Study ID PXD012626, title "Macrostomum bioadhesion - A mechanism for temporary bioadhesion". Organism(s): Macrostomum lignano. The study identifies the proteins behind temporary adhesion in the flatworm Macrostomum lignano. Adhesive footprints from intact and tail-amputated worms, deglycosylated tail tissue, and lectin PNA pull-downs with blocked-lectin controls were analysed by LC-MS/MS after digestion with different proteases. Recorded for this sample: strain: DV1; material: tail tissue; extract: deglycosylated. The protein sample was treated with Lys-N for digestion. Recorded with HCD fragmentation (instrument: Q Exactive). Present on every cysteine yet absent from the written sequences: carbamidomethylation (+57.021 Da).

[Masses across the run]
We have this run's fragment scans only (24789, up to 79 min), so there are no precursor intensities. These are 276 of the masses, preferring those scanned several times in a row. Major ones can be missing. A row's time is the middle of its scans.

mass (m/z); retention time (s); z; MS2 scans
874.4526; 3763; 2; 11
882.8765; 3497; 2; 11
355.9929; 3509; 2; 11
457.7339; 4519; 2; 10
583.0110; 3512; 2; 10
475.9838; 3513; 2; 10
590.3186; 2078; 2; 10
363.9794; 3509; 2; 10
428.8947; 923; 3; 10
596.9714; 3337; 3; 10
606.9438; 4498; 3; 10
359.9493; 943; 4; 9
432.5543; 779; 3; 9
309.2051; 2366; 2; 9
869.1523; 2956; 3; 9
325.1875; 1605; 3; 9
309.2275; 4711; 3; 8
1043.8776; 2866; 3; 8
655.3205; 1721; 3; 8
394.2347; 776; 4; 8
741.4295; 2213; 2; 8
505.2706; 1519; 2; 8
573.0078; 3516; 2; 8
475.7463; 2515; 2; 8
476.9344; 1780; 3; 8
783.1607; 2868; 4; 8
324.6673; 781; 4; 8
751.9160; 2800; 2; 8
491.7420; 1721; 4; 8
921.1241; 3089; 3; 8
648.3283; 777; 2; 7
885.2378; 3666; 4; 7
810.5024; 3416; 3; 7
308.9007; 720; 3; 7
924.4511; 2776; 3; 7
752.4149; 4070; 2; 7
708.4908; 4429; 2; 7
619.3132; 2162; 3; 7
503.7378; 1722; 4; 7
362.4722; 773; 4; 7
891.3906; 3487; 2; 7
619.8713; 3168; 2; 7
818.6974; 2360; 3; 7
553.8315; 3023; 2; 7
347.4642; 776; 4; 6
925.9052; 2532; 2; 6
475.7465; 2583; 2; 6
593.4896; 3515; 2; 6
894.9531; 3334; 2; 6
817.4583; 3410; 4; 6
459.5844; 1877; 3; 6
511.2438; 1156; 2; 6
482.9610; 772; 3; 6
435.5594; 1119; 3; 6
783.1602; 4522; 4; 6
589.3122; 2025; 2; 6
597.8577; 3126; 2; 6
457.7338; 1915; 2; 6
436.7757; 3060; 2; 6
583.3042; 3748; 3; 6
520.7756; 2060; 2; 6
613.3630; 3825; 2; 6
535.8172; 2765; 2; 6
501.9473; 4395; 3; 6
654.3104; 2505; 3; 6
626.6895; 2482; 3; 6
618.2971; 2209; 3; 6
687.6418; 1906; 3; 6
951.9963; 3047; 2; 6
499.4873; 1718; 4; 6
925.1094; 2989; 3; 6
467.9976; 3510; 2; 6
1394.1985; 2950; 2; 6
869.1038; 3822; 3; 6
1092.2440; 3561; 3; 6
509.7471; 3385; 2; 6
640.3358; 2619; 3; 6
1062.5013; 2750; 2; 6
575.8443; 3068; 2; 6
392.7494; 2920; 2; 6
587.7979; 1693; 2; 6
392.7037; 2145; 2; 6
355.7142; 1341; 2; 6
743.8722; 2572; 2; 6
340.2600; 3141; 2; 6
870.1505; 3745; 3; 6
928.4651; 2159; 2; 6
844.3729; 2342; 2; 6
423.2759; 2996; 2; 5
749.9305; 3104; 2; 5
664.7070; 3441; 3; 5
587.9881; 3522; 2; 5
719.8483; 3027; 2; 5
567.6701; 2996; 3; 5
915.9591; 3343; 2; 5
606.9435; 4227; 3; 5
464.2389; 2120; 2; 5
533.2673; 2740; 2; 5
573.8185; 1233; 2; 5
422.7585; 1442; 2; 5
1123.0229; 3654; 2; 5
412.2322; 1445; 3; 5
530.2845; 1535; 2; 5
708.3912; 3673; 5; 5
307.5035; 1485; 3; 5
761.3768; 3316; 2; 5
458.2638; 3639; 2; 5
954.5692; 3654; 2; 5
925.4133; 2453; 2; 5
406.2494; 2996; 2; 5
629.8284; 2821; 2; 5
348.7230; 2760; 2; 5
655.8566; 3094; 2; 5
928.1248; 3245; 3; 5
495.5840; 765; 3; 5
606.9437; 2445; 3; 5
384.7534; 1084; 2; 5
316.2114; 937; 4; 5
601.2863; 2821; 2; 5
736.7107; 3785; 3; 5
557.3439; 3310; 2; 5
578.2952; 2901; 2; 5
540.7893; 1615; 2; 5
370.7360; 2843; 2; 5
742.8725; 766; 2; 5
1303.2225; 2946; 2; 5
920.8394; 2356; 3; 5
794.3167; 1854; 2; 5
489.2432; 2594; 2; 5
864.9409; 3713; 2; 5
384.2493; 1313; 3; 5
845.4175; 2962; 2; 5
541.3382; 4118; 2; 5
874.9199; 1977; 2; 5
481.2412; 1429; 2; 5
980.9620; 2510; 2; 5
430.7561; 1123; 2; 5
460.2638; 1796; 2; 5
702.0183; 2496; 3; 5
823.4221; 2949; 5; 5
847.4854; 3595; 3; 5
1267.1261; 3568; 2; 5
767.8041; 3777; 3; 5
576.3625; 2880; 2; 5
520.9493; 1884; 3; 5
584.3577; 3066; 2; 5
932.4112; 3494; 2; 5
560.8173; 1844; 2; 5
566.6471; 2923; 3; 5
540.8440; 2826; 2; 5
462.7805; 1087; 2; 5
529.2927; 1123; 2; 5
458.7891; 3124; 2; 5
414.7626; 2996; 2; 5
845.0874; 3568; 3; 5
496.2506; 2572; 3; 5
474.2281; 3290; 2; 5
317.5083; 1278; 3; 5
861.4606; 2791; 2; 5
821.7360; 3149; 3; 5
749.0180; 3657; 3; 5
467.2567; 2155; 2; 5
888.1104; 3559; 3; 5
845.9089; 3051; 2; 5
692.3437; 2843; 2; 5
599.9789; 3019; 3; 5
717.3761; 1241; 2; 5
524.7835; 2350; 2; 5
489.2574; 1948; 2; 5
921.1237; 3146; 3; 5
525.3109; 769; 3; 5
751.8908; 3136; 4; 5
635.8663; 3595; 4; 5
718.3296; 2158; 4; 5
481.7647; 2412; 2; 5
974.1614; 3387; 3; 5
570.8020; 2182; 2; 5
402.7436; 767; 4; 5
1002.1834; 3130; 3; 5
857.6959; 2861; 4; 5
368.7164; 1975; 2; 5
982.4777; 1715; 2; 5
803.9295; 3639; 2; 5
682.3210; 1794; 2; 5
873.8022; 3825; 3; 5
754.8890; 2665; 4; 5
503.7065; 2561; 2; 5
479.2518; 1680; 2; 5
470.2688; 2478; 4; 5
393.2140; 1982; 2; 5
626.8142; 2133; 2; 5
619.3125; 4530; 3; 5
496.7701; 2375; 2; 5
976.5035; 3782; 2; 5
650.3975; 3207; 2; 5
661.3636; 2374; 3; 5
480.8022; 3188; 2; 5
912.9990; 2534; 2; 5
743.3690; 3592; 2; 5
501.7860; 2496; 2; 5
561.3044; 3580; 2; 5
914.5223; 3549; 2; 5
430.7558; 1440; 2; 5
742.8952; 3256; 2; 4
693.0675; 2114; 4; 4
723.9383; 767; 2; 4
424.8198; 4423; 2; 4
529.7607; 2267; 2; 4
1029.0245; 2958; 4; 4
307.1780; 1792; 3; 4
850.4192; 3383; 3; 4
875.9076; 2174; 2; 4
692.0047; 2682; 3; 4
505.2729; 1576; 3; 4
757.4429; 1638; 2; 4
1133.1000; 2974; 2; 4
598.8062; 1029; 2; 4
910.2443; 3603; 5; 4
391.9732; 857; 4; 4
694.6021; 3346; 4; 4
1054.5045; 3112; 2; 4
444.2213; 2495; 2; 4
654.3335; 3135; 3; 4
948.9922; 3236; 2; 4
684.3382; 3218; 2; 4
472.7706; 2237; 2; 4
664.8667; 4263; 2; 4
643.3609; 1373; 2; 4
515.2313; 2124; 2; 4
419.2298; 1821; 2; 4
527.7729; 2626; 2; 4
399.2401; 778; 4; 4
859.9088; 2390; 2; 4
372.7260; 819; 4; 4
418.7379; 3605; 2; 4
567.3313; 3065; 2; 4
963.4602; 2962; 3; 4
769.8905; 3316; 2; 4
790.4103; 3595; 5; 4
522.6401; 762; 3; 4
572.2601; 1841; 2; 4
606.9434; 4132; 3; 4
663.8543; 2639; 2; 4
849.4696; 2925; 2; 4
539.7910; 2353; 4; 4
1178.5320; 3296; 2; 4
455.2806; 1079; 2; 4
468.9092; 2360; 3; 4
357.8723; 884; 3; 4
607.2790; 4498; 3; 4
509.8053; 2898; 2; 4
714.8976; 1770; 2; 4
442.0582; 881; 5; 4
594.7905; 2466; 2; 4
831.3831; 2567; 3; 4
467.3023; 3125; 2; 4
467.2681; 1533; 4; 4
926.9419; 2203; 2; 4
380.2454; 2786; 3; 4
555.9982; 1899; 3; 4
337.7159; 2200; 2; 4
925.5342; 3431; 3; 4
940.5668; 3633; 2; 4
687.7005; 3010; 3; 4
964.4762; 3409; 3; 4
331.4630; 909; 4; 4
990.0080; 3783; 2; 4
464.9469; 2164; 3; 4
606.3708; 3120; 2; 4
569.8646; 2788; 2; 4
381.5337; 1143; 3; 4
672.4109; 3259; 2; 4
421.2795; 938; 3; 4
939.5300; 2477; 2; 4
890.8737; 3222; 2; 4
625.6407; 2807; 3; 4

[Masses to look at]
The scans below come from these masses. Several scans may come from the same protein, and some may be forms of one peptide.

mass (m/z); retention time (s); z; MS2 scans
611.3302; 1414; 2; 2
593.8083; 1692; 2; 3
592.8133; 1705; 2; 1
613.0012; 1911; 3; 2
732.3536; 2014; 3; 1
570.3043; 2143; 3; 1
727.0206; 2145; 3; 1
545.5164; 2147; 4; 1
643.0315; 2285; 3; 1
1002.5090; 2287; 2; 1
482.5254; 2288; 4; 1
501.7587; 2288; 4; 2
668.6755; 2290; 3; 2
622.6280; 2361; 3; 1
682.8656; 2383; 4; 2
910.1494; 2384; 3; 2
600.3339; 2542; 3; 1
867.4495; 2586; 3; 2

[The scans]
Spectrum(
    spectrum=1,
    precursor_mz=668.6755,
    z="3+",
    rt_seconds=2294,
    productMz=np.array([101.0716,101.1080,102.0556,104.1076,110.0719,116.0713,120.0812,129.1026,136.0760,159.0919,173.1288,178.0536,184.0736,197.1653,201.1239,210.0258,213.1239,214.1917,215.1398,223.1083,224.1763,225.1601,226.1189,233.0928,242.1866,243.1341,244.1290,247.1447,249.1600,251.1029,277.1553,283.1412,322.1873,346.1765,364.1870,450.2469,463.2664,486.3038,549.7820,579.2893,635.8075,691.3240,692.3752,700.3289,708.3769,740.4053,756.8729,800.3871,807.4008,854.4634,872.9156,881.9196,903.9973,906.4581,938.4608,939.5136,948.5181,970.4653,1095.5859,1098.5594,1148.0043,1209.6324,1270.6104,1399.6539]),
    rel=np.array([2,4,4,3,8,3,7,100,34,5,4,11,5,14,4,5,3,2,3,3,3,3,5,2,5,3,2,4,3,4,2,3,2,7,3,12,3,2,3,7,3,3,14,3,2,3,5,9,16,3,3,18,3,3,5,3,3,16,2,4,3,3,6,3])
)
Peak assignments: 322.1873 (y2); 450.2469 (y3); 579.2893 (y4); 692.3752 (y5); 807.4008 (y6); 970.4653 (y7); 1098.5594 (y8); 549.7820 (y8++); 1270.6104 (y10); 635.8075 (y10++); 1399.6539 (y11); 700.3289 (y11++); 756.8729 (y12++); 800.3871 (y13++); 881.9196 (y14++); 938.4608 (y15++); 242.1866 (b2); 906.4581 (b8); 691.3240 (y11-H2O++); 872.9156 (y14-H2O++); 224.1763 (b2-H2O); 225.1601 (b2-NH3); 101.1080 (a1); 214.1917 (a2); 173.1288 (internal SL-CO); 201.1239 (internal SL); 215.1398 (internal LE-CO); 223.1083 (internal YS-CO); 233.0928 (internal YS-H2O); 243.1341 (internal LE); 244.1290 (internal DK); 249.1600 (internal IY-CO); 251.1029 (internal YS); 277.1553 (internal IY); 346.1765 (internal IYS-H2O); 364.1870 (internal IYS); 101.0716 (Imm-Q); 102.0556 (Imm-E); 120.0812 (Imm-F); 136.0760 (Imm-Y)
Top candidate: KIYSLEGDKYDLEQRF (near certain)
Protein: Troponin T (BOX15_Mlig023512g1, A0A267FH39)

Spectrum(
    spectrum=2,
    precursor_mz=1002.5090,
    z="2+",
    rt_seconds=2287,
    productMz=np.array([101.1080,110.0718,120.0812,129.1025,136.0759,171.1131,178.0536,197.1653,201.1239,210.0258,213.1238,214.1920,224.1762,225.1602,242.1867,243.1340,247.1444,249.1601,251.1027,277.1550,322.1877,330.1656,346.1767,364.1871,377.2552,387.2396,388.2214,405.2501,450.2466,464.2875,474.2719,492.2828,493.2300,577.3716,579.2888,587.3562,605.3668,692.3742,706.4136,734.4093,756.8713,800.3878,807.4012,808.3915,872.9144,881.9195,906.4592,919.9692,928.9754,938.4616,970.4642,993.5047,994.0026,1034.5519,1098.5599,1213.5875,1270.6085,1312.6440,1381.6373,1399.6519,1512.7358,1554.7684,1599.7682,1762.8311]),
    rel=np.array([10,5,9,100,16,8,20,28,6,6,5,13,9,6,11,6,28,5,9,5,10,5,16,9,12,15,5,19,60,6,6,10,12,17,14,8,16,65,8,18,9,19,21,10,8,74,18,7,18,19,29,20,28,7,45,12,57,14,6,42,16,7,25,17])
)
Same neutral mass as scan 1, in a different charge state and at about the same time. The peaks in common include scan 1's y7, y8, y10, y11, y12++, y13++, y14++ and y15++.
Peak assignments: 322.1877 (y2); 450.2466 (y3); 579.2888 (y4); 692.3742 (y5); 807.4012 (y6); 970.4642 (y7); 1098.5599 (y8); 1213.5875 (y9); 1270.6085 (y10); 1399.6519 (y11); 1512.7358 (y12); 756.8713 (y12++); 1599.7682 (y13); 800.3878 (y13++); 1762.8311 (y14); 881.9195 (y14++); 938.4616 (y15++); 242.1867 (b2); 405.2501 (b3); 492.2828 (b4); 605.3668 (b5); 734.4093 (b6); 906.4592 (b8); 1034.5519 (b9); 1312.6440 (b11); 1554.7684 (b13); 919.9692 (b15++); 1381.6373 (y11-H2O); 872.9144 (y14-H2O++); 224.1762 (b2-H2O); 225.1602 (b2-NH3); 387.2396 (b3-H2O); 388.2214 (b3-NH3); 474.2719 (b4-H2O); 587.3562 (b5-H2O); 101.1080 (a1); 214.1920 (a2); 377.2552 (a3); 464.2875 (a4); 577.3716 (a5); 706.4136 (a6); 993.5047 (p-H2O++); 994.0026 (p-NH3++); 201.1239 (internal SL); 243.1340 (internal LE); 249.1601 (internal IY-CO); 251.1027 (internal YS); 277.1550 (internal IY); 330.1656 (internal SLE); 346.1767 (internal IYS-H2O); 364.1871 (internal IYS); 493.2300 (internal YSLE); 120.0812 (Imm-F); 136.0759 (Imm-Y)
Top candidate: KIYSLEGDKYDLEQRF (near certain)
Protein: Troponin T (BOX15_Mlig023512g1, A0A267FH39)

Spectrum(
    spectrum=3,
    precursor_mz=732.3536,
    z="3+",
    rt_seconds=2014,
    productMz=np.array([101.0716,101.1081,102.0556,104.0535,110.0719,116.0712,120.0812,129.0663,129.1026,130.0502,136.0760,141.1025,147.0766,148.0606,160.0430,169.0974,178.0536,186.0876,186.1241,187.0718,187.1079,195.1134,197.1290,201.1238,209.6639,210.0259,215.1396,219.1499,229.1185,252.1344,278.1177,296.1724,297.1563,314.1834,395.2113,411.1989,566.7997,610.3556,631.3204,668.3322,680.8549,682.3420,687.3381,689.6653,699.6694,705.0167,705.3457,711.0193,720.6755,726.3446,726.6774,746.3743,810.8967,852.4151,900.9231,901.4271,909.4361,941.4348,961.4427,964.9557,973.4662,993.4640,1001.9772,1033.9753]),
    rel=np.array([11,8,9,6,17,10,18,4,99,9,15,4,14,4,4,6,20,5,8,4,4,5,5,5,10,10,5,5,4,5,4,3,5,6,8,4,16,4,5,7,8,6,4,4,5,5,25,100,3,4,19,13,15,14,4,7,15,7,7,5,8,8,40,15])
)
Peak assignments: 147.0766 (y1); 278.1177 (y2); 395.2113 (y6++); 566.7997 (y9++); 631.3204 (y10++); 680.8549 (y11++); 746.3743 (y12++); 810.8967 (y13++); 941.4348 (y15++); 1033.9753 (y17++); 186.1241 (b2); 314.1834 (b3); 129.0663 (y1-H2O); 130.0502 (y1-NH3); 901.4271 (y7-NH3); 909.4361 (y15-CH4SO++); 1001.9772 (y17-CH4SO++); 169.0974 (b2-NH3); 296.1724 (b3-H2O); 297.1563 (b3-NH3); 411.1989 (b4-NH3); 101.1081 (a1); 711.0193 (p-CH4SO+++); 726.3446 (p-H2O+++); 726.6774 (p-NH3+++); 101.0716 (Imm-Q); 102.0556 (Imm-E); 104.0535 (Imm-M)
Top candidate: KGQNM[Oxidation]EMVELTERARQMQ (near certain)
Protein: Troponin T (BOX15_Mlig023512g1, A0A267FH39)

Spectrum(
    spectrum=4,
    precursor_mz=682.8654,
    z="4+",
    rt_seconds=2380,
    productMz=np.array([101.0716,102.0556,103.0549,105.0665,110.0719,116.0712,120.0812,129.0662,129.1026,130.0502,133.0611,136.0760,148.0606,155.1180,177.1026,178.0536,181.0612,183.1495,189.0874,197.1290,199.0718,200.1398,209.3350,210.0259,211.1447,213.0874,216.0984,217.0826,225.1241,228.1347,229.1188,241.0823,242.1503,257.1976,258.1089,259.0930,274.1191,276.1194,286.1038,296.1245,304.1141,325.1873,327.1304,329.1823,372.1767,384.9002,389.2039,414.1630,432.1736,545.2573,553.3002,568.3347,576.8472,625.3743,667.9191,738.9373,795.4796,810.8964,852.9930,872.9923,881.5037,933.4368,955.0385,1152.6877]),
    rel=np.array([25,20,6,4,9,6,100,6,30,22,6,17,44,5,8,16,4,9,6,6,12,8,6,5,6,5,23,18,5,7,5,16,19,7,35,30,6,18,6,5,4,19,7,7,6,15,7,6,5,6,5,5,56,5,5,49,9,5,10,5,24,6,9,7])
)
Peak assignments: 148.0606 (y1); 276.1194 (y2); 389.2039 (y3); 257.1976 (b2); 129.1026 (b2++); 200.1398 (b4++); 1152.6877 (b10); 576.8472 (b10++); 384.9002 (b10+++); 625.3743 (b11++); 738.9373 (b13++); 795.4796 (b14++); 852.9930 (b15++); 881.5037 (b16++); 955.0385 (b17++); 130.0502 (y1-H2O); 258.1089 (y2-H2O); 259.0930 (y2-NH3); 372.1767 (y3-NH3); 568.3347 (b10-NH3++); 872.9923 (b16-NH3++); 183.1495 (internal PL-CO); 189.0874 (internal SE-CO); 199.0718 (internal SE-H2O); 211.1447 (internal PL); 216.0984 (internal SQ); 217.0826 (internal SE); 228.1347 (internal VQ); 229.1188 (internal ID); 242.1503 (internal QL); 286.1038 (internal SES-H2O); 304.1141 (internal SES); 325.1873 (internal VQP); 329.1823 (internal SQL); 432.1736 (internal SESQ); 553.3002 (internal PLNID); 101.0716 (Imm-Q); 102.0556 (Imm-E); 120.0812 (Imm-F)
Top candidate: KKAALEQRVQPLNIDGFSESQLQE (near certain)
Protein: Troponin T (BOX15_Mlig023512g1, A0A267FH39)

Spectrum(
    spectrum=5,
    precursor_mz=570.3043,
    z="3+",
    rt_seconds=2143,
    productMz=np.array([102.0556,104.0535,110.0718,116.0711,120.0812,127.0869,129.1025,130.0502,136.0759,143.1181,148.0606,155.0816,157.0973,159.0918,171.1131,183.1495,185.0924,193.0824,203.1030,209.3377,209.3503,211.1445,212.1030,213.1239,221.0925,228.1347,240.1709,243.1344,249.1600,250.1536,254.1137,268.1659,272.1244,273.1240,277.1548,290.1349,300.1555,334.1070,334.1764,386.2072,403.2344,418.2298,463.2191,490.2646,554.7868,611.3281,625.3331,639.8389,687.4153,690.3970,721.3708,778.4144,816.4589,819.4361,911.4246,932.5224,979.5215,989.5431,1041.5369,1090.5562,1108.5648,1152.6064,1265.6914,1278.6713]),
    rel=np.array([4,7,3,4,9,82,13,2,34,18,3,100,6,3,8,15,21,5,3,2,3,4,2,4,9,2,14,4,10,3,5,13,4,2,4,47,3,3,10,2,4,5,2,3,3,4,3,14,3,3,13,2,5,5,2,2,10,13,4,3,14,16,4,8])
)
Peak assignments: 193.0824 (y2); 290.1349 (y3); 418.2298 (y4); 687.4153 (y6); 816.4589 (y7); 979.5215 (y8); 490.2646 (y8++); 1108.5648 (y9); 554.7868 (y9++); 611.3281 (y10++); 1278.6713 (y11); 639.8389 (y11++); 721.3708 (y12++); 155.0816 (b2); 268.1659 (b3); 272.1244 (y3-H2O); 1090.5562 (y9-H2O); 250.1536 (b3-H2O); 127.0869 (a2); 240.1709 (a3); 143.1181 (internal GI-CO); 157.0973 (internal PS-CO); 171.1131 (internal GI); 183.1495 (internal PI-CO); 185.0924 (internal PS); 211.1445 (internal PI); 221.0925 (internal YG); 243.1344 (internal IE); 249.1600 (internal IY-CO); 277.1548 (internal IY); 300.1555 (internal GIE); 334.1764 (internal IYG); 463.2191 (internal YGIE); 102.0556 (Imm-E); 136.0759 (Imm-Y)
Top candidate: GPIYGIEYERIKPSS (near certain)
Protein: Troponin T (BOX15_Mlig023512g1, A0A267FH39)

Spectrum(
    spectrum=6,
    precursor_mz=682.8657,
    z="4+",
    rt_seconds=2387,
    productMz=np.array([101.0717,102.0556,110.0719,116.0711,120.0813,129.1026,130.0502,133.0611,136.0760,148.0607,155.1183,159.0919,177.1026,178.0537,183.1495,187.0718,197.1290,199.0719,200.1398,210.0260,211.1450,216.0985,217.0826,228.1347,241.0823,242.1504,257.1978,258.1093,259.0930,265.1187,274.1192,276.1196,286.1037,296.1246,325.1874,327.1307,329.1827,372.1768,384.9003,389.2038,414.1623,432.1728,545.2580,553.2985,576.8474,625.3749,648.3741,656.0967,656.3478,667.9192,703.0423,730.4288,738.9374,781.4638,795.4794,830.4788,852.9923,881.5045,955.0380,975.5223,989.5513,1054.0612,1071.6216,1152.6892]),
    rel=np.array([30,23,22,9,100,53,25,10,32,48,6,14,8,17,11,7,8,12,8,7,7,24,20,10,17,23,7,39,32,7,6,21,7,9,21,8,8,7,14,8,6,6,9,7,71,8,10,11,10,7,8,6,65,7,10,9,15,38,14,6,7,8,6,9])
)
The same precursor as scan 4 and at about the same time. Shared peaks include that scan's b13++, b14++, b15++, b16++, b17++, y1, y2 and y3.
Peak assignments: 148.0607 (y1); 276.1196 (y2); 389.2038 (y3); 257.1978 (b2); 129.1026 (b2++); 200.1398 (b4++); 1152.6892 (b10); 576.8474 (b10++); 384.9003 (b10+++); 625.3749 (b11++); 738.9374 (b13++); 795.4794 (b14++); 852.9923 (b15++); 881.5045 (b16++); 955.0380 (b17++); 130.0502 (y1-H2O); 258.1093 (y2-H2O); 259.0930 (y2-NH3); 372.1768 (y3-NH3); 730.4288 (b13-NH3++); 989.5513 (b18-H2O++); 1054.0612 (b19-H2O++); 183.1495 (internal PL-CO); 199.0719 (internal SE-H2O); 211.1450 (internal PL); 216.0985 (internal SQ); 217.0826 (internal SE); 228.1347 (internal VQ); 242.1504 (internal QL); 325.1874 (internal VQP); 329.1827 (internal SQL); 432.1728 (internal SESQ); 553.2985 (internal PLNID); 101.0717 (Imm-Q); 102.0556 (Imm-E); 120.0813 (Imm-F)
Top candidate: KKAALEQRVQPLNIDGFSESQLQE (near certain)
Protein: Troponin T (BOX15_Mlig023512g1, A0A267FH39)

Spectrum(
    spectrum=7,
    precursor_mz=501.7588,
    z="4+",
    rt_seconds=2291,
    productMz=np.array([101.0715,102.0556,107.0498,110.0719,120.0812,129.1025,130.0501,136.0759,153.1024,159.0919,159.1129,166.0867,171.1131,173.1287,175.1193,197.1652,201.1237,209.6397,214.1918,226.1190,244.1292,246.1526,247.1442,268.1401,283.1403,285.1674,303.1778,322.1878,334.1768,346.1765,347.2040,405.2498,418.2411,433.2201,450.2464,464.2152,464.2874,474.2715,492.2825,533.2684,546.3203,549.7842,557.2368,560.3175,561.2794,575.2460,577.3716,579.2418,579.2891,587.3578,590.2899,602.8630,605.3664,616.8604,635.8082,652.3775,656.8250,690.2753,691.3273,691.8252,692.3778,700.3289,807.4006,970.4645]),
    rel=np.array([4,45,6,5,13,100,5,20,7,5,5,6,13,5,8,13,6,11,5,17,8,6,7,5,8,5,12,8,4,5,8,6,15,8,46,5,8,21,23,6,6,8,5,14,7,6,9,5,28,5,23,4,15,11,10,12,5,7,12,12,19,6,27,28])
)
The same neutral mass as scan 1, in a different charge state and at about the same time. Recurring here: scan 1's y3, y4, y5, y6, y7, y8++, y10++ and y11++.
Peak assignments: 166.0867 (y1); 322.1878 (y2); 450.2464 (y3); 579.2891 (y4); 692.3778 (y5); 807.4006 (y6); 970.4645 (y7); 549.7842 (y8++); 635.8082 (y10++); 700.3289 (y11++); 405.2498 (b3); 492.2825 (b4); 605.3664 (b5); 656.8250 (b11++); 433.2201 (y3-NH3); 561.2794 (y4-H2O); 691.3273 (y11-H2O++); 474.2715 (b4-H2O); 587.3578 (b5-H2O); 214.1918 (a2); 464.2874 (a4); 577.3716 (a5); 173.1287 (internal SL-CO); 201.1237 (internal SL); 244.1292 (internal DK); 285.1674 (internal QR); 464.2152 (internal GDKY); 101.0715 (Imm-Q); 102.0556 (Imm-E); 120.0812 (Imm-F); 136.0759 (Imm-Y); 691.8252 (y11-H2O++ isotope)
Top candidate: KIYSLEGDKYDLEQRF (near certain)
Protein: Troponin T (BOX15_Mlig023512g1, A0A267FH39)

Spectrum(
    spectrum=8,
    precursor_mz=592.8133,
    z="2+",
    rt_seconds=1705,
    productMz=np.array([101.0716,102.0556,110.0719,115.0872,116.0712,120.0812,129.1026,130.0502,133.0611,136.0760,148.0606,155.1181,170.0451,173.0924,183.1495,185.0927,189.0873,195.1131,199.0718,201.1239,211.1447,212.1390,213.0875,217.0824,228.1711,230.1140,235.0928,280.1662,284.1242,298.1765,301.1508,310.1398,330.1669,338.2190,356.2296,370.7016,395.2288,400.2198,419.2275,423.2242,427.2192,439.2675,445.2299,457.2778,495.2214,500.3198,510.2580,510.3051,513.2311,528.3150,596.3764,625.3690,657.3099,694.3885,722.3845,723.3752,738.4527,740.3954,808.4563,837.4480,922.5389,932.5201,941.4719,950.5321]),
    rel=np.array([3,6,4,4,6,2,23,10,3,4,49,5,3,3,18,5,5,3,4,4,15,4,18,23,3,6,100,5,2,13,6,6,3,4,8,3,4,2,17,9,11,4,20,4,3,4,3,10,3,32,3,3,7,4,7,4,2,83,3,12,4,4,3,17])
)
Peak assignments: 148.0606 (y1); 235.0928 (y2); 445.2299 (y4); 657.3099 (y6); 228.1711 (b2); 356.2296 (b3); 457.2778 (b4); 528.3150 (b5); 625.3690 (b6); 740.3954 (b7); 370.7016 (b7++); 837.4480 (b8); 419.2275 (b8++); 950.5321 (b9); 130.0502 (y1-H2O); 217.0824 (y2-H2O); 330.1669 (y3-H2O); 427.2192 (y4-H2O); 211.1447 (b2-NH3); 338.2190 (b3-H2O); 439.2675 (b4-H2O); 510.3051 (b5-H2O); 722.3845 (b7-H2O); 723.3752 (b7-NH3); 932.5201 (b9-H2O); 500.3198 (a5); 922.5389 (a9); 173.0924 (internal TA); 185.0927 (internal PD-CO); 201.1239 (internal LS); 213.0875 (internal PD); 230.1140 (internal QT); 280.1662 (internal PLS-H2O); 284.1242 (internal APD); 298.1765 (internal PLS); 301.1508 (internal QTA); 310.1398 (internal PDP); 400.2198 (internal VQTA); 423.2242 (internal PDPL); 510.2580 (internal PDPLS); 101.0716 (Imm-Q); 102.0556 (Imm-E)
Top candidate: KVQTAPDPLSE (near certain)
Protein: Troponin T (BOX15_Mlig023512g1, A0A267FH39)

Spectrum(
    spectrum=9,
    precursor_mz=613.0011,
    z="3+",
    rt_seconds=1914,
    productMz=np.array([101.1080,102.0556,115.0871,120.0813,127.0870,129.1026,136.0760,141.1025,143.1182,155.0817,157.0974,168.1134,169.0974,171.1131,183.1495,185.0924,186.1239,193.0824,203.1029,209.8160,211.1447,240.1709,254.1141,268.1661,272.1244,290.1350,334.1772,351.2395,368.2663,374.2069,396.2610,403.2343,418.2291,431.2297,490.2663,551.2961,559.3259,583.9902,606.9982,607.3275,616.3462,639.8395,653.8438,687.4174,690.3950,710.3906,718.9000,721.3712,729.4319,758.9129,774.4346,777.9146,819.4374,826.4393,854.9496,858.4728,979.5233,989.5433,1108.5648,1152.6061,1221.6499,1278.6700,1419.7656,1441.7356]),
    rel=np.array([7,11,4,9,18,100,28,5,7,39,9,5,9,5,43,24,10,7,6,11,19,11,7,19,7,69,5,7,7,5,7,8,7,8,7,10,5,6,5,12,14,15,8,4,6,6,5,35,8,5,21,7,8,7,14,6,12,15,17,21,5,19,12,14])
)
Compared with scan 5, the neutral mass is about 128.09 Da heavier. Shared peaks include scan 5's y4, y6, y8, y8++, y9, y11, y11++ and y12++. Moved by the same mass: scan 5's b3 to 396.2610 (b4 here).
Peak assignments: 193.0824 (y2); 290.1350 (y3); 418.2291 (y4); 687.4174 (y6); 979.5233 (y8); 490.2663 (y8++); 1108.5648 (y9); 1221.6499 (y10); 1278.6700 (y11); 639.8395 (y11++); 1441.7356 (y12); 721.3712 (y12++); 777.9146 (y13++); 826.4393 (y14++); 551.2961 (y14+++); 854.9496 (y15++); 186.1239 (b2); 396.2610 (b4); 559.3259 (b5); 616.3462 (b6); 729.4319 (b7); 858.4728 (b8); 653.8438 (b11++); 1419.7656 (b12); 710.3906 (b12++); 774.4346 (b13++); 272.1244 (y3-H2O); 168.1134 (b2-H2O); 169.0974 (b2-NH3); 101.1080 (a1); 368.2663 (a4); 606.9982 (p-H2O+++); 607.3275 (p-NH3+++); 127.0870 (internal GP-CO); 143.1182 (internal GI-CO); 155.0817 (internal GP); 157.0974 (internal PS-CO); 171.1131 (internal GI); 183.1495 (internal PI-CO); 185.0924 (internal PS); 211.1447 (internal PI); 268.1661 (internal GPI); 334.1772 (internal IYG); 374.2069 (internal PIY); 431.2297 (internal GPIY); 102.0556 (Imm-E); 136.0760 (Imm-Y)
Top candidate: KGPIYGIEYERIKPSS (near certain)
Protein: Troponin T (BOX15_Mlig023512g1, A0A267FH39)

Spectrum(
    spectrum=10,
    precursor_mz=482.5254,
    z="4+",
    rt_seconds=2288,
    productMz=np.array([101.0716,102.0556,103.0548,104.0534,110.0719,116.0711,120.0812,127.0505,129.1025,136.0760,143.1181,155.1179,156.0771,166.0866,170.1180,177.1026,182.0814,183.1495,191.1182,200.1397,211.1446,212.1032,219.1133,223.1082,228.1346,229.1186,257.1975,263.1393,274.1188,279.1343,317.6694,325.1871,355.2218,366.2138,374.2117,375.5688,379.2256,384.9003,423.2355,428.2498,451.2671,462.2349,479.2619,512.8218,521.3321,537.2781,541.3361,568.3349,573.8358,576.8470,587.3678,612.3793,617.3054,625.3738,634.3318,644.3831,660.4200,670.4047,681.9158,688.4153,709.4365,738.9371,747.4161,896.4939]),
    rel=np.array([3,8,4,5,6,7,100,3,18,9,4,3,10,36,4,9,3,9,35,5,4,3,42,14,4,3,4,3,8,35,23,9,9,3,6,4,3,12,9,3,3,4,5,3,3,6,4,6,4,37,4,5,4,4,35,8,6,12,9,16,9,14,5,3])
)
Against scan 4, this peptide measures about 801.36 Da lighter. Shared peaks include scan 4's b2, b2++, b4++, b10++, b10+++, b11++ and b13++.
Peak assignments: 166.0866 (y1); 223.1082 (y2); 257.1975 (b2); 129.1025 (b2++); 200.1397 (b4++); 512.8218 (b9++); 576.8470 (b10++); 384.9003 (b10+++); 625.3738 (b11++); 681.9158 (b12++); 738.9371 (b13++); 568.3349 (b10-NH3++); 325.1871 (internal VQP); 101.0716 (Imm-Q); 102.0556 (Imm-E); 120.0812 (Imm-F)
Top candidate: KKAALEQRVQPLNIDGF (near certain)
Protein: Troponin T (BOX15_Mlig023512g1, A0A267FH39)

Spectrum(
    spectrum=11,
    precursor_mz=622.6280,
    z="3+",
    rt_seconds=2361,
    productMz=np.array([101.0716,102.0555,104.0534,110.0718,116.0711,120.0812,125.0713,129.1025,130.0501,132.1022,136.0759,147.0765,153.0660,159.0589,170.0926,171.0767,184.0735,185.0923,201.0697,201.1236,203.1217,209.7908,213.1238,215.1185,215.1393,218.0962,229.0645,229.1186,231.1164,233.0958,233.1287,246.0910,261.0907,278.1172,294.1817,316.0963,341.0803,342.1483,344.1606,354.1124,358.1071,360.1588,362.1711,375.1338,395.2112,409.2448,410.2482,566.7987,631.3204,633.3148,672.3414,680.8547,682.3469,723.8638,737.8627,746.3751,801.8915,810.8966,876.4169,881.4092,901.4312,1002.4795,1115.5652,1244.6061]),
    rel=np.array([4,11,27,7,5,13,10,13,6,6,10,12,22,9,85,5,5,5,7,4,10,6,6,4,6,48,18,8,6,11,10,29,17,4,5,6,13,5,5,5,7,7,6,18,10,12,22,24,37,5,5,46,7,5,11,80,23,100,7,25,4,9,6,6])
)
Compared with scan 3, the neutral mass is about 329.18 Da lighter. Shared peaks include scan 3's y1, y2, y6++, y9++, y10++, y11++, y12++ and y13++.
Peak assignments: 147.0765 (y1); 278.1172 (y2); 633.3148 (y5); 395.2112 (y6++); 566.7987 (y9++); 631.3204 (y10++); 680.8547 (y11++); 746.3751 (y12++); 810.8966 (y13++); 876.4169 (y14++); 246.0910 (b2); 375.1338 (b3); 130.0501 (y1-NH3); 261.0907 (y2-NH3); 901.4312 (y7-NH3); 1002.4795 (y8-NH3); 1115.5652 (y9-NH3); 1244.6061 (y10-NH3); 672.3414 (y11-NH3++); 737.8627 (y12-NH3++); 801.8915 (y13-H2O++); 229.0645 (b2-NH3); 358.1071 (b3-NH3); 218.0962 (a2); 201.1236 (internal VE-CO); 203.1217 (internal MV-CO); 215.1393 (internal LT); 229.1186 (internal VE); 231.1164 (internal MV); 342.1483 (internal EMV-H2O); 360.1588 (internal EMV); 101.0716 (Imm-Q); 102.0555 (Imm-E); 104.0534 (Imm-M)
Top candidate: NMEMVELTERARQMQ (near certain)
Protein: Troponin T (BOX15_Mlig023512g1, A0A267FH39)

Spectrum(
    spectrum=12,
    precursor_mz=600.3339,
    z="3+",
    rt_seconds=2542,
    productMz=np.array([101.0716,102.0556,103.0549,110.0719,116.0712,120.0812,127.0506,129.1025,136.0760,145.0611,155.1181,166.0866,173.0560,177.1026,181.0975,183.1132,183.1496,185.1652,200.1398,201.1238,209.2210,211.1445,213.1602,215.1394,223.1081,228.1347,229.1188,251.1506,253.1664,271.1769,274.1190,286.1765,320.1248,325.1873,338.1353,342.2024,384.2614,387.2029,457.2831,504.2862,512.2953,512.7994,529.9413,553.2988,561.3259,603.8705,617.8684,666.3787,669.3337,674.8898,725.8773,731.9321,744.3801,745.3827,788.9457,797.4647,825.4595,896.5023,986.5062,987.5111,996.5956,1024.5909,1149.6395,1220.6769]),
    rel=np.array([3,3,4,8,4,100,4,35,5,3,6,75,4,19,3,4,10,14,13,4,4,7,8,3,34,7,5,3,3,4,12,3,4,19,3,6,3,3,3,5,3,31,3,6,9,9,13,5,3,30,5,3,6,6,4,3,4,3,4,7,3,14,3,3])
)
Against scan 10, this peptide measures about 128.09 Da lighter. The peaks in common include scan 10's y1 and y2. Shifted by that mass, divided by the ion's charge: that scan's b10++ to 512.7994 (b9++ here), b11++ to 561.3259 (b10++ here), b12++ to 617.8684 (b11++ here), b13++ to 674.8898 (b12++ here).
Peak assignments: 166.0866 (y1); 223.1081 (y2); 338.1353 (y3); 200.1398 (b2); 271.1769 (b3); 384.2614 (b4); 797.4647 (b7); 1024.5909 (b9); 512.7994 (b9++); 561.3259 (b10++); 617.8684 (b11++); 674.8898 (b12++); 788.9457 (b14++); 320.1248 (y3-H2O); 183.1132 (b2-NH3); 253.1664 (b3-H2O); 504.2862 (b9-NH3++); 666.3787 (b12-NH3++); 996.5956 (a9); 145.0611 (internal DG-CO); 173.0560 (internal DG); 183.1496 (internal PL-CO); 201.1238 (internal ID-CO); 211.1445 (internal PL); 228.1347 (internal VQ); 229.1188 (internal ID); 325.1873 (internal VQP); 512.2953 (internal QRVQ); 553.2988 (internal PLNID); 101.0716 (Imm-Q); 102.0556 (Imm-E); 120.0812 (Imm-F)
Top candidate: KAALEQRVQPLNIDGF (near certain)
Protein: Troponin T (BOX15_Mlig023512g1, A0A267FH39)

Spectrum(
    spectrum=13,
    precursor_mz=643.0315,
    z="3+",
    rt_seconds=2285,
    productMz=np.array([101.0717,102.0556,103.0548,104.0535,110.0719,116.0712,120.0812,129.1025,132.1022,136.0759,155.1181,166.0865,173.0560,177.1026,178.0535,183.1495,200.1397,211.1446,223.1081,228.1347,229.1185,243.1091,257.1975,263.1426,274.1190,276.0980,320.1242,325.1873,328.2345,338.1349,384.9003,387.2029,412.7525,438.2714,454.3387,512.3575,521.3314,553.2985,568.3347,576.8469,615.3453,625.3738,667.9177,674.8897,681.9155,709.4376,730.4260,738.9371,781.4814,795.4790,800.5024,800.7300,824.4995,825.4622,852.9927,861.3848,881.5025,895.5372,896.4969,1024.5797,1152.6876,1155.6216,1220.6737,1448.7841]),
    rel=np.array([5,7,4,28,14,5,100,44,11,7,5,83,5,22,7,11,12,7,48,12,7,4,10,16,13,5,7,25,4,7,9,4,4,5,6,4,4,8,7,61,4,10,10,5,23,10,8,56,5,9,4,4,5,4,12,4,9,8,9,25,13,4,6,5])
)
Same neutral mass as scan 10, at another charge and at about the same time. Shared peaks include that scan's b2++, b4++, b10++, b11++, b12++, b13++, y1 and y2.
Peak assignments: 166.0865 (y1); 223.1081 (y2); 338.1349 (y3); 257.1975 (b2); 129.1025 (b2++); 328.2345 (b3); 200.1397 (b4++); 512.3575 (b5); 1152.6876 (b10); 576.8469 (b10++); 625.3738 (b11++); 681.9155 (b12++); 738.9371 (b13++); 795.4790 (b14++); 852.9927 (b15++); 881.5025 (b16++); 320.1242 (y3-H2O); 568.3347 (b10-NH3++); 730.4260 (b13-NH3++); 173.0560 (internal DG); 183.1495 (internal PL-CO); 211.1446 (internal PL); 228.1347 (internal VQ); 229.1185 (internal ID); 325.1873 (internal VQP); 438.2714 (internal VQPL); 553.2985 (internal PLNID); 101.0717 (Imm-Q); 102.0556 (Imm-E); 120.0812 (Imm-F)
Top candidate: KKAALEQRVQPLNIDGF (near certain)
Protein: Troponin T (BOX15_Mlig023512g1, A0A267FH39)

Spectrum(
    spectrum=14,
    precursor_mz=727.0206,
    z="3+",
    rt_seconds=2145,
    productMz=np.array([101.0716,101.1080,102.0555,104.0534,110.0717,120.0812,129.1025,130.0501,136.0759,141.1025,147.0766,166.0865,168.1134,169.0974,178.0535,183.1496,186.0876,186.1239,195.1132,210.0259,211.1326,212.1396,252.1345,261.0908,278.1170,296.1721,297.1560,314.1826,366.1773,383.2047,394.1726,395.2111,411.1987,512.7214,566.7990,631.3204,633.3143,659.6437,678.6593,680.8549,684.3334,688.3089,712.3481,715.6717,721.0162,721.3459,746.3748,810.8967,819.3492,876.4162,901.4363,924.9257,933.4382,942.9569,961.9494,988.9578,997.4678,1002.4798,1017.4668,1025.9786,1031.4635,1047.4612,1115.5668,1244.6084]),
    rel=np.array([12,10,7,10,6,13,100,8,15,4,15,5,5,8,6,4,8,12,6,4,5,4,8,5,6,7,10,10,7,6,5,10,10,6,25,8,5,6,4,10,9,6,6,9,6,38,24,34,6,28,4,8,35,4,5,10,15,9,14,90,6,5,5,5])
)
Relative to scan 3, this peptide measures about 16.00 Da lighter. The peaks in common include that scan's y1, y2, y6++, y9++, y10++, y11++, y12++ and y13++. Shifted by that mass, divided by the ion's charge: that scan's y15++ to 933.4382, y17++ to 1025.9786.
Peak assignments: 147.0766 (y1); 278.1170 (y2); 633.3143 (y5); 395.2111 (y6++); 566.7990 (y9++); 631.3204 (y10++); 680.8549 (y11++); 746.3748 (y12++); 810.8967 (y13++); 876.4162 (y14++); 933.4382 (y15++); 997.4678 (y16++); 1025.9786 (y17++); 186.1239 (b2); 314.1826 (b3); 688.3089 (b6); 819.3492 (b7); 1047.4612 (b9); 130.0501 (y1-NH3); 261.0908 (y2-NH3); 901.4363 (y7-NH3); 1002.4798 (y8-NH3); 1115.5668 (y9-NH3); 1244.6084 (y10-NH3); 924.9257 (y15-NH3++); 988.9578 (y16-NH3++); 1017.4668 (y17-NH3++); 168.1134 (b2-H2O); 169.0974 (b2-NH3); 296.1721 (b3-H2O); 297.1560 (b3-NH3); 411.1987 (b4-NH3); 942.9569 (b16-NH3++); 101.1080 (a1); 721.0162 (p-H2O+++); 721.3459 (p-NH3+++); 186.0876 (internal GQ); 101.0716 (Imm-Q); 102.0555 (Imm-E); 104.0534 (Imm-M)
Top candidate: KGQNMEMVELTERARQMQ (near certain)
Protein: Troponin T (BOX15_Mlig023512g1, A0A267FH39)

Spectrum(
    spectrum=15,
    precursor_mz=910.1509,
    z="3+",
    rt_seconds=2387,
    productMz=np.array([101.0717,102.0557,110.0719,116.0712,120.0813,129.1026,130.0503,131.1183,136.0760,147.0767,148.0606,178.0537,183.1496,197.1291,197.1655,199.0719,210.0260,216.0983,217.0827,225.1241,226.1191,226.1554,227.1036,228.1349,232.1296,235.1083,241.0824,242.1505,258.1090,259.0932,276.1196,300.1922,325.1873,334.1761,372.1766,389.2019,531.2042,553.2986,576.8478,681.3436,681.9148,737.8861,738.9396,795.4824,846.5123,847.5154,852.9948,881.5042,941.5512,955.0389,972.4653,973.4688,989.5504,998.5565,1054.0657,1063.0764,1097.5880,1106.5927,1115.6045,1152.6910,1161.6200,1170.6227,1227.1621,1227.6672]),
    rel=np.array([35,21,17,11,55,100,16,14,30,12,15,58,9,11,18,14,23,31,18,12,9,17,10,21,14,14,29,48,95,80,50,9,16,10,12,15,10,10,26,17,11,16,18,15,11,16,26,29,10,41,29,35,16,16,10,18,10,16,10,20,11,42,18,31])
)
The same neutral mass as scan 4, in a different charge state and at about the same time. The peaks in common include that scan's b13++, b14++, b15++, b16++, b17++, y1, y2 and y3.
Peak assignments: 148.0606 (y1); 276.1196 (y2); 389.2019 (y3); 129.1026 (b2++); 1152.6910 (b10); 576.8478 (b10++); 681.9148 (b12++); 738.9396 (b13++); 795.4824 (b14++); 852.9948 (b15++); 881.5042 (b16++); 955.0389 (b17++); 998.5565 (b18++); 1063.0764 (b19++); 1106.5927 (b20++); 1170.6227 (b21++); 1227.1621 (b22++); 130.0503 (y1-H2O); 258.1090 (y2-H2O); 259.0932 (y2-NH3); 372.1766 (y3-NH3); 989.5504 (b18-H2O++); 1054.0657 (b19-H2O++); 1097.5880 (b20-H2O++); 1161.6200 (b21-H2O++); 199.0719 (internal SE-H2O); 216.0983 (internal SQ); 217.0827 (internal SE); 226.1191 (internal QP); 228.1349 (internal VQ); 235.1083 (internal FS); 242.1505 (internal QL); 325.1873 (internal VQP); 553.2986 (internal PLNID); 101.0717 (Imm-Q); 102.0557 (Imm-E); 120.0813 (Imm-F); 1227.6672 (b22++ isotope)
Top candidate: KKAALEQRVQPLNIDGFSESQLQE (near certain)
Protein: Troponin T (BOX15_Mlig023512g1, A0A267FH39)

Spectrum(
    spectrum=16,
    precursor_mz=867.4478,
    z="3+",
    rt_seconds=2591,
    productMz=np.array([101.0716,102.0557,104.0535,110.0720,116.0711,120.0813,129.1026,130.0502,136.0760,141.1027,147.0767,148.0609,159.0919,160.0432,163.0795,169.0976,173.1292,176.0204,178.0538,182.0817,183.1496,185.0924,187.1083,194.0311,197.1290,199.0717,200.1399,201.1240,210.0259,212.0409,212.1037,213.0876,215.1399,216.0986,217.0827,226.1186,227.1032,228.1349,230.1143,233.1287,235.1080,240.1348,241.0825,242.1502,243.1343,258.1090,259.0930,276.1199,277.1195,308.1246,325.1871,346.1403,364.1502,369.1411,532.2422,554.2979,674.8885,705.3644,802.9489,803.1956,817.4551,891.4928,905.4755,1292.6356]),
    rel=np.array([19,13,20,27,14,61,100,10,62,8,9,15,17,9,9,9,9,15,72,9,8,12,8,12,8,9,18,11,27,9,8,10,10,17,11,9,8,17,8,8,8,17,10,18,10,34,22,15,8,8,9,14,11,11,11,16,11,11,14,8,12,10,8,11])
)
Relative to scan 15, this peptide measures about 128.11 Da lighter. Shared peaks include that scan's y1 and y2. Shifted by that mass, divided by the ion's charge: that scan's b13++ to 674.8885 (b12++ here), b16++ to 817.4551 (b15++ here).
Peak assignments: 148.0609 (y1); 276.1199 (y2); 200.1399 (b2); 674.8885 (b12++); 817.4551 (b15++); 130.0502 (y1-H2O); 258.1090 (y2-H2O); 259.0930 (y2-NH3); 101.0716 (Imm-Q); 102.0557 (Imm-E); 120.0813 (Imm-F)
Top candidate: KAALEQRVQPLNIDGFSESQLQE (toss-up)
Protein: Troponin T (BOX15_Mlig023512g1, A0A267FH39), if the peptide is right

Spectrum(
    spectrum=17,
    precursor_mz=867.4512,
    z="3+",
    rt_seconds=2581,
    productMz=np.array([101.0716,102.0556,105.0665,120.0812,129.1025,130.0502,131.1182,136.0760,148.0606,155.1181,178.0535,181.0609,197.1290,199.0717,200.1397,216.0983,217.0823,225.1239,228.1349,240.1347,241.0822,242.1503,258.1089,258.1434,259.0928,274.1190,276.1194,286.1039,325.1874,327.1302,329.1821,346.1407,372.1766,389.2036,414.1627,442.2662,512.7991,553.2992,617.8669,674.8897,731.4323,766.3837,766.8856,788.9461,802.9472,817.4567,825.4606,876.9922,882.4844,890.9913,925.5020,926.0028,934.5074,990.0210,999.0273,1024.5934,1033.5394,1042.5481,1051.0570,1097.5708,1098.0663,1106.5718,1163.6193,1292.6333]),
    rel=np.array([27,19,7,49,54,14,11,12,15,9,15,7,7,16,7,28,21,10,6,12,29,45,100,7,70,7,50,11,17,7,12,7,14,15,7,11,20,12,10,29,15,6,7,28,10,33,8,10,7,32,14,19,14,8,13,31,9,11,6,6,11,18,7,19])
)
Compared with scan 15, this peptide measures about 128.10 Da lighter. Shared peaks include scan 15's y1, y2 and y3. Moved by the same mass, divided by the ion's charge: scan 15's b10 to 1024.5934 (b9 here), b10++ to 512.7991 (b9++ here), b12++ to 617.8669 (b11++ here), b13++ to 674.8897 (b12++ here), b14++ to 731.4323 (b13++ here).
Peak assignments: 148.0606 (y1); 276.1194 (y2); 389.2036 (y3); 200.1397 (b2); 1024.5934 (b9); 512.7991 (b9++); 617.8669 (b11++); 674.8897 (b12++); 731.4323 (b13++); 788.9461 (b14++); 817.4567 (b15++); 890.9913 (b16++); 934.5074 (b17++); 999.0273 (b18++); 1042.5481 (b19++); 1106.5718 (b20++); 130.0502 (y1-H2O); 258.1089 (y2-H2O); 259.0928 (y2-NH3); 372.1766 (y3-NH3); 882.4844 (b16-NH3++); 925.5020 (b17-H2O++); 990.0210 (b18-H2O++); 1033.5394 (b19-H2O++); 1097.5708 (b20-H2O++); 1098.0663 (b20-NH3++); 199.0717 (internal SE-H2O); 216.0983 (internal SQ); 217.0823 (internal SE); 228.1349 (internal VQ); 242.1503 (internal QL); 325.1874 (internal VQP); 329.1821 (internal SQL); 553.2992 (internal PLNID); 101.0716 (Imm-Q); 102.0556 (Imm-E); 120.0812 (Imm-F); 926.0028 (b17-H2O++ isotope)
Top candidate: KAALEQRVQPLNIDGFSESQLQE (near certain)
Protein: Troponin T (BOX15_Mlig023512g1, A0A267FH39)

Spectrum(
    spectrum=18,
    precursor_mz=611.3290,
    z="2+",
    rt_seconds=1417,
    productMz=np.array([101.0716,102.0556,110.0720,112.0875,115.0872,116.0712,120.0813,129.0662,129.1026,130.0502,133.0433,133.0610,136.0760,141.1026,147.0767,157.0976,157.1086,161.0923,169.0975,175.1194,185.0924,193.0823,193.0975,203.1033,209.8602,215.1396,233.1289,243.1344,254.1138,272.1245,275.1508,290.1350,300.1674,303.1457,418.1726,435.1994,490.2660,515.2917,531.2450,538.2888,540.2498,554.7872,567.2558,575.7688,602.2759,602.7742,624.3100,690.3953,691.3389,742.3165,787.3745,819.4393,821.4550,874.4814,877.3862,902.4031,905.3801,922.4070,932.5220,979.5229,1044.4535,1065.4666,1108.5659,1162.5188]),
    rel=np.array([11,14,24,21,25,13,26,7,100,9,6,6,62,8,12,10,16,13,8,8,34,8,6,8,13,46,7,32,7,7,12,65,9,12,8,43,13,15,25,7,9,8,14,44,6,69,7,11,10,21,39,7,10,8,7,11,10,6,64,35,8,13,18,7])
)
Relative to scan 5, the neutral mass is about 487.25 Da lighter. The peaks in common include scan 5's y2, y3, y8, y8++, y9 and y9++.
Peak assignments: 193.0823 (y2); 290.1350 (y3); 979.5229 (y8); 490.2660 (y8++); 1108.5659 (y9); 554.7872 (y9++); 243.1344 (b2); 691.3389 (b5); 932.5220 (b7); 515.2917 (b8++); 272.1245 (y3-H2O); 215.1396 (a2); 102.0556 (Imm-E); 112.0875 (Imm-R-NH3); 136.0760 (Imm-Y)
Top candidate: IEYERIKPSS (near certain)
Protein: Troponin T (BOX15_Mlig023512g1, A0A267FH39)

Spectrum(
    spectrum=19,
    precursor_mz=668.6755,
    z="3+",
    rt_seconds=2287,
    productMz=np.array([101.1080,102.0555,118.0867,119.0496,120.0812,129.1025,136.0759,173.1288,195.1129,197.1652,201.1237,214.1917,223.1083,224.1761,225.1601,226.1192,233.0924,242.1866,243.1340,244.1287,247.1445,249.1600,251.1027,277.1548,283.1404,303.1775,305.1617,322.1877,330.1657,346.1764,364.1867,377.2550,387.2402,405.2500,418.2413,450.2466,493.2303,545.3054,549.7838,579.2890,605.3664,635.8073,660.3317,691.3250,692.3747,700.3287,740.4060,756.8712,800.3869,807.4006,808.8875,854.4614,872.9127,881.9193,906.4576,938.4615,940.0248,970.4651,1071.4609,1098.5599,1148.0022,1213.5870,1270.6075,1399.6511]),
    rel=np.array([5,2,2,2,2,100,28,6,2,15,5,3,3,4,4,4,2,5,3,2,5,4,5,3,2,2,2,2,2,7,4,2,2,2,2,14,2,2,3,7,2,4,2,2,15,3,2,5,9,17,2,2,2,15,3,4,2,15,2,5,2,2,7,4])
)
Same precursor as scan 1 and at about the same time. Recurring here: that scan's y10, y10++, y11, y11++, y12++, y13++, y14++ and y15++.
Peak assignments: 322.1877 (y2); 450.2466 (y3); 579.2890 (y4); 692.3747 (y5); 807.4006 (y6); 970.4651 (y7); 1098.5599 (y8); 549.7838 (y8++); 1213.5870 (y9); 1270.6075 (y10); 635.8073 (y10++); 1399.6511 (y11); 700.3287 (y11++); 756.8712 (y12++); 800.3869 (y13++); 881.9193 (y14++); 938.4615 (y15++); 242.1866 (b2); 405.2500 (b3); 605.3664 (b5); 906.4576 (b8); 305.1617 (y2-NH3); 691.3250 (y11-H2O++); 872.9127 (y14-H2O++); 224.1761 (b2-H2O); 225.1601 (b2-NH3); 387.2402 (b3-H2O); 101.1080 (a1); 214.1917 (a2); 377.2550 (a3); 173.1288 (internal SL-CO); 201.1237 (internal SL); 223.1083 (internal YS-CO); 233.0924 (internal YS-H2O); 243.1340 (internal LE); 244.1287 (internal DK); 249.1600 (internal IY-CO); 251.1027 (internal YS); 277.1548 (internal IY); 330.1657 (internal SLE); 346.1764 (internal IYS-H2O); 364.1867 (internal IYS); 493.2303 (internal YSLE); 102.0555 (Imm-E); 120.0812 (Imm-F); 136.0759 (Imm-Y)
Top candidate: KIYSLEGDKYDLEQRF (near certain)
Protein: Troponin T (BOX15_Mlig023512g1, A0A267FH39)

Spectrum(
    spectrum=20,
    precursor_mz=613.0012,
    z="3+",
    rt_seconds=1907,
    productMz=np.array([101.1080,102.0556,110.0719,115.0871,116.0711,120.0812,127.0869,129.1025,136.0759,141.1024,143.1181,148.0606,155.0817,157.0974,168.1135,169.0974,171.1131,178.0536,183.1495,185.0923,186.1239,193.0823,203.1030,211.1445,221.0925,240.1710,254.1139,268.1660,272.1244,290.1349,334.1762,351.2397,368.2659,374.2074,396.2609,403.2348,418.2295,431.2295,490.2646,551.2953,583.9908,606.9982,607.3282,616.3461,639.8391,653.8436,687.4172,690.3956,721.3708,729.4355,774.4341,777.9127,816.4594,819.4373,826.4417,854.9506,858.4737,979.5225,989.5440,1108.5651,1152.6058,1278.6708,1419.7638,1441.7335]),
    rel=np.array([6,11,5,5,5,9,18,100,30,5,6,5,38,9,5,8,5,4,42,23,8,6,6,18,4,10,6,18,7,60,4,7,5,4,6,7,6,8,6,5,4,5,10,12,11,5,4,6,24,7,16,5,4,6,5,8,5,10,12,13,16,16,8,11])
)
Same precursor as scan 9 and at about the same time. Recurring here: that scan's y11, y11++, y12, y12++, y13++, y14++, y14+++ and y15++.
Peak assignments: 193.0823 (y2); 290.1349 (y3); 418.2295 (y4); 687.4172 (y6); 816.4594 (y7); 979.5225 (y8); 490.2646 (y8++); 1108.5651 (y9); 1278.6708 (y11); 639.8391 (y11++); 1441.7335 (y12); 721.3708 (y12++); 777.9127 (y13++); 826.4417 (y14++); 551.2953 (y14+++); 854.9506 (y15++); 186.1239 (b2); 396.2609 (b4); 616.3461 (b6); 729.4355 (b7); 858.4737 (b8); 653.8436 (b11++); 1419.7638 (b12); 774.4341 (b13++); 272.1244 (y3-H2O); 168.1135 (b2-H2O); 169.0974 (b2-NH3); 101.1080 (a1); 368.2659 (a4); 606.9982 (p-H2O+++); 607.3282 (p-NH3+++); 127.0869 (internal GP-CO); 143.1181 (internal GI-CO); 155.0817 (internal GP); 157.0974 (internal PS-CO); 171.1131 (internal GI); 183.1495 (internal PI-CO); 185.0923 (internal PS); 211.1445 (internal PI); 221.0925 (internal YG); 268.1660 (internal GPI); 334.1762 (internal IYG); 374.2074 (internal PIY); 431.2295 (internal GPIY); 102.0556 (Imm-E); 136.0759 (Imm-Y)
Top candidate: KGPIYGIEYERIKPSS (near certain)
Protein: Troponin T (BOX15_Mlig023512g1, A0A267FH39)

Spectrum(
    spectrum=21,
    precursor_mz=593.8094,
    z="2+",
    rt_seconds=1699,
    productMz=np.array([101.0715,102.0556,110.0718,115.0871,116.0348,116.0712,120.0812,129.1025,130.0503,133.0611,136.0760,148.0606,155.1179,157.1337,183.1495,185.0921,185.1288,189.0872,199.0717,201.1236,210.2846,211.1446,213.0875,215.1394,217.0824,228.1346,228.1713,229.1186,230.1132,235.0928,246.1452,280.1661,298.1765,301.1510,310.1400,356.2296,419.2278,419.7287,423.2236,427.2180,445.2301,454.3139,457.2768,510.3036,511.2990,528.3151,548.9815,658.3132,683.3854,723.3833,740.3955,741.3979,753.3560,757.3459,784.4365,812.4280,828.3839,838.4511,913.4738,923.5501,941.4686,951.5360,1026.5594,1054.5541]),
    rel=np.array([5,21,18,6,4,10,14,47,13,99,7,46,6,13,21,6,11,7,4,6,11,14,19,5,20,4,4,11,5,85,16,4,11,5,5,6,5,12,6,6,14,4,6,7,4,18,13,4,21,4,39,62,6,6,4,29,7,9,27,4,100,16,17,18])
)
Peak assignments: 148.0606 (y1); 235.0928 (y2); 445.2301 (y4); 228.1713 (b2); 356.2296 (b3); 457.2768 (b4); 528.3151 (b5); 740.3955 (b7); 419.2278 (b8++); 130.0503 (y1-H2O); 217.0824 (y2-H2O); 427.2180 (y4-H2O); 211.1446 (b2-NH3); 510.3036 (b5-H2O); 280.1661 (internal PLS-H2O); 298.1765 (internal PLS); 301.1510 (internal QTA); 310.1400 (internal PDP); 423.2236 (internal PDPL); 101.0715 (Imm-Q); 102.0556 (Imm-E); 419.7287 (b8++ isotope); 741.3979 (b7 isotope)
Top candidate: KVQTAPDPLSE via the M+2 peak (very likely)
Protein: Troponin T (BOX15_Mlig023512g1, A0A267FH39)

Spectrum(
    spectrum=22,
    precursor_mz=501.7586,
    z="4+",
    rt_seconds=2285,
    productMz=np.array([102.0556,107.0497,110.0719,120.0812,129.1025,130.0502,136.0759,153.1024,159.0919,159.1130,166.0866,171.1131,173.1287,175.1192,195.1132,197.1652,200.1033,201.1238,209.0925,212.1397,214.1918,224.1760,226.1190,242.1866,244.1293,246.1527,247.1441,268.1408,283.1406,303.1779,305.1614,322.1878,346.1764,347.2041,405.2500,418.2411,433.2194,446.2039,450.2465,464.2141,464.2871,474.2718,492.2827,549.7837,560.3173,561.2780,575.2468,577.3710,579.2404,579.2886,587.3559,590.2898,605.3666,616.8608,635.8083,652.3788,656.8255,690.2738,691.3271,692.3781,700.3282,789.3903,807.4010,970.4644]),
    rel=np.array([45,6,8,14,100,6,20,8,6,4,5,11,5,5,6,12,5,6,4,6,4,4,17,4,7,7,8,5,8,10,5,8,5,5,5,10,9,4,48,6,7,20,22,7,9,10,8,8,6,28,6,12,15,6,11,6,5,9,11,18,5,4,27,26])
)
The same neutral mass as scan 1, in a different charge state and at about the same time. Recurring here: scan 1's y3, y4, y5, y6, y7, y8++, y10++ and y11++.
Peak assignments: 166.0866 (y1); 322.1878 (y2); 450.2465 (y3); 579.2886 (y4); 692.3781 (y5); 807.4010 (y6); 970.4644 (y7); 549.7837 (y8++); 635.8083 (y10++); 700.3282 (y11++); 242.1866 (b2); 405.2500 (b3); 492.2827 (b4); 605.3666 (b5); 656.8255 (b11++); 305.1614 (y2-NH3); 433.2194 (y3-NH3); 561.2780 (y4-H2O); 789.3903 (y6-H2O); 691.3271 (y11-H2O++); 224.1760 (b2-H2O); 474.2718 (b4-H2O); 587.3559 (b5-H2O); 214.1918 (a2); 464.2871 (a4); 577.3710 (a5); 173.1287 (internal SL-CO); 201.1238 (internal SL); 244.1293 (internal DK); 464.2141 (internal GDKY); 102.0556 (Imm-E); 120.0812 (Imm-F); 136.0759 (Imm-Y)
Top candidate: KIYSLEGDKYDLEQRF (near certain)
Protein: Troponin T (BOX15_Mlig023512g1, A0A267FH39)

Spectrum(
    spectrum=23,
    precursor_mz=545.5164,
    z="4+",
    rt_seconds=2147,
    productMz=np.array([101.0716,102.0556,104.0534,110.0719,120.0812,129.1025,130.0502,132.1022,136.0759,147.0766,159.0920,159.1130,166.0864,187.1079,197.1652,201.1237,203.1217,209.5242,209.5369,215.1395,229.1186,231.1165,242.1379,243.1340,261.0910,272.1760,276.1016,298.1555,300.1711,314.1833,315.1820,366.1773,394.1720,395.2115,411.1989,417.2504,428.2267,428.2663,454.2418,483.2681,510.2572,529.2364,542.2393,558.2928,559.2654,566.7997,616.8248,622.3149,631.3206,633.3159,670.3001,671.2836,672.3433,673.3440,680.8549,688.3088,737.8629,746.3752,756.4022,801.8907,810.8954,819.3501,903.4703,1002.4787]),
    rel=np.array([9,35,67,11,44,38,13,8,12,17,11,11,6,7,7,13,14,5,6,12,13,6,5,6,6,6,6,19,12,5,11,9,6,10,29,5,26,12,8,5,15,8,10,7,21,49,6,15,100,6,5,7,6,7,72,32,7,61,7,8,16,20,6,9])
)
The same neutral mass as scan 14, at another charge and at about the same time. Shared peaks include scan 14's y1, y5, y6++, y9++, y10++, y11++, y12++ and y13++.
Peak assignments: 147.0766 (y1); 633.3159 (y5); 395.2115 (y6++); 510.2572 (y8++); 566.7997 (y9++); 631.3206 (y10++); 680.8549 (y11++); 454.2418 (y11+++); 746.3752 (y12++); 810.8954 (y13++); 314.1833 (b3); 428.2267 (b4); 559.2654 (b5); 688.3088 (b6); 819.3501 (b7); 130.0502 (y1-NH3); 261.0910 (y2-NH3); 1002.4787 (y8-NH3); 622.3149 (y10-H2O++); 672.3433 (y11-NH3++); 737.8629 (y12-NH3++); 801.8907 (y13-H2O++); 411.1989 (b4-NH3); 542.2393 (b5-NH3); 670.3001 (b6-H2O); 671.2836 (b6-NH3); 201.1237 (internal VE-CO); 203.1217 (internal MV-CO); 215.1395 (internal LT); 229.1186 (internal VE); 231.1165 (internal MV); 243.1340 (internal EL); 101.0716 (Imm-Q); 102.0556 (Imm-E); 104.0534 (Imm-M)
Top candidate: KGQNMEMVELTERARQMQ (near certain)
Protein: Troponin T (BOX15_Mlig023512g1, A0A267FH39)

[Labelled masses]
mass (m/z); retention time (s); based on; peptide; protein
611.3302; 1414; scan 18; IEYERIKPSS; Troponin T (A0A267FH39)
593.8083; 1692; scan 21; KVQTAPDPLSE via the M+2 peak; Troponin T (A0A267FH39)
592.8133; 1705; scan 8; KVQTAPDPLSE; Troponin T (A0A267FH39)
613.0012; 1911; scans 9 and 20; KGPIYGIEYERIKPSS; Troponin T (A0A267FH39)
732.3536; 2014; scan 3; KGQNM[Oxidation]EMVELTERARQMQ; Troponin T (A0A267FH39)
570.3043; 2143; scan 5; GPIYGIEYERIKPSS; Troponin T (A0A267FH39)
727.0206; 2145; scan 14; KGQNMEMVELTERARQMQ; Troponin T (A0A267FH39)
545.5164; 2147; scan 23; KGQNMEMVELTERARQMQ; Troponin T (A0A267FH39)
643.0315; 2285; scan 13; KKAALEQRVQPLNIDGF; Troponin T (A0A267FH39)
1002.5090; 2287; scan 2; KIYSLEGDKYDLEQRF; Troponin T (A0A267FH39)
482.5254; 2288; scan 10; KKAALEQRVQPLNIDGF; Troponin T (A0A267FH39)
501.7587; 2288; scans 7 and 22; KIYSLEGDKYDLEQRF; Troponin T (A0A267FH39)
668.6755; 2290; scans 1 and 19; KIYSLEGDKYDLEQRF; Troponin T (A0A267FH39)
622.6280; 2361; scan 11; NMEMVELTERARQMQ; Troponin T (A0A267FH39)
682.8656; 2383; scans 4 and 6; KKAALEQRVQPLNIDGFSESQLQE; Troponin T (A0A267FH39)
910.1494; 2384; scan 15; KKAALEQRVQPLNIDGFSESQLQE; Troponin T (A0A267FH39)
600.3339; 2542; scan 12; KAALEQRVQPLNIDGF; Troponin T (A0A267FH39)
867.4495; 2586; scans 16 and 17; KAALEQRVQPLNIDGFSESQLQE; Troponin T (A0A267FH39)

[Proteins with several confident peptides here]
- Scans 1, 2, 3, 4, 5, 6, 7, 8, 9, 10, 11, 12, 13, 14, 15, 17, 18, 19, 20, 21, 22 and 23: 11 peptides of Troponin T (BOX15_Mlig023512g1, A0A267FH39). These scans cover residues 201-224, 232-265, 275-285 and 317-332 of its 362 residues. Scan 16 may belong here too.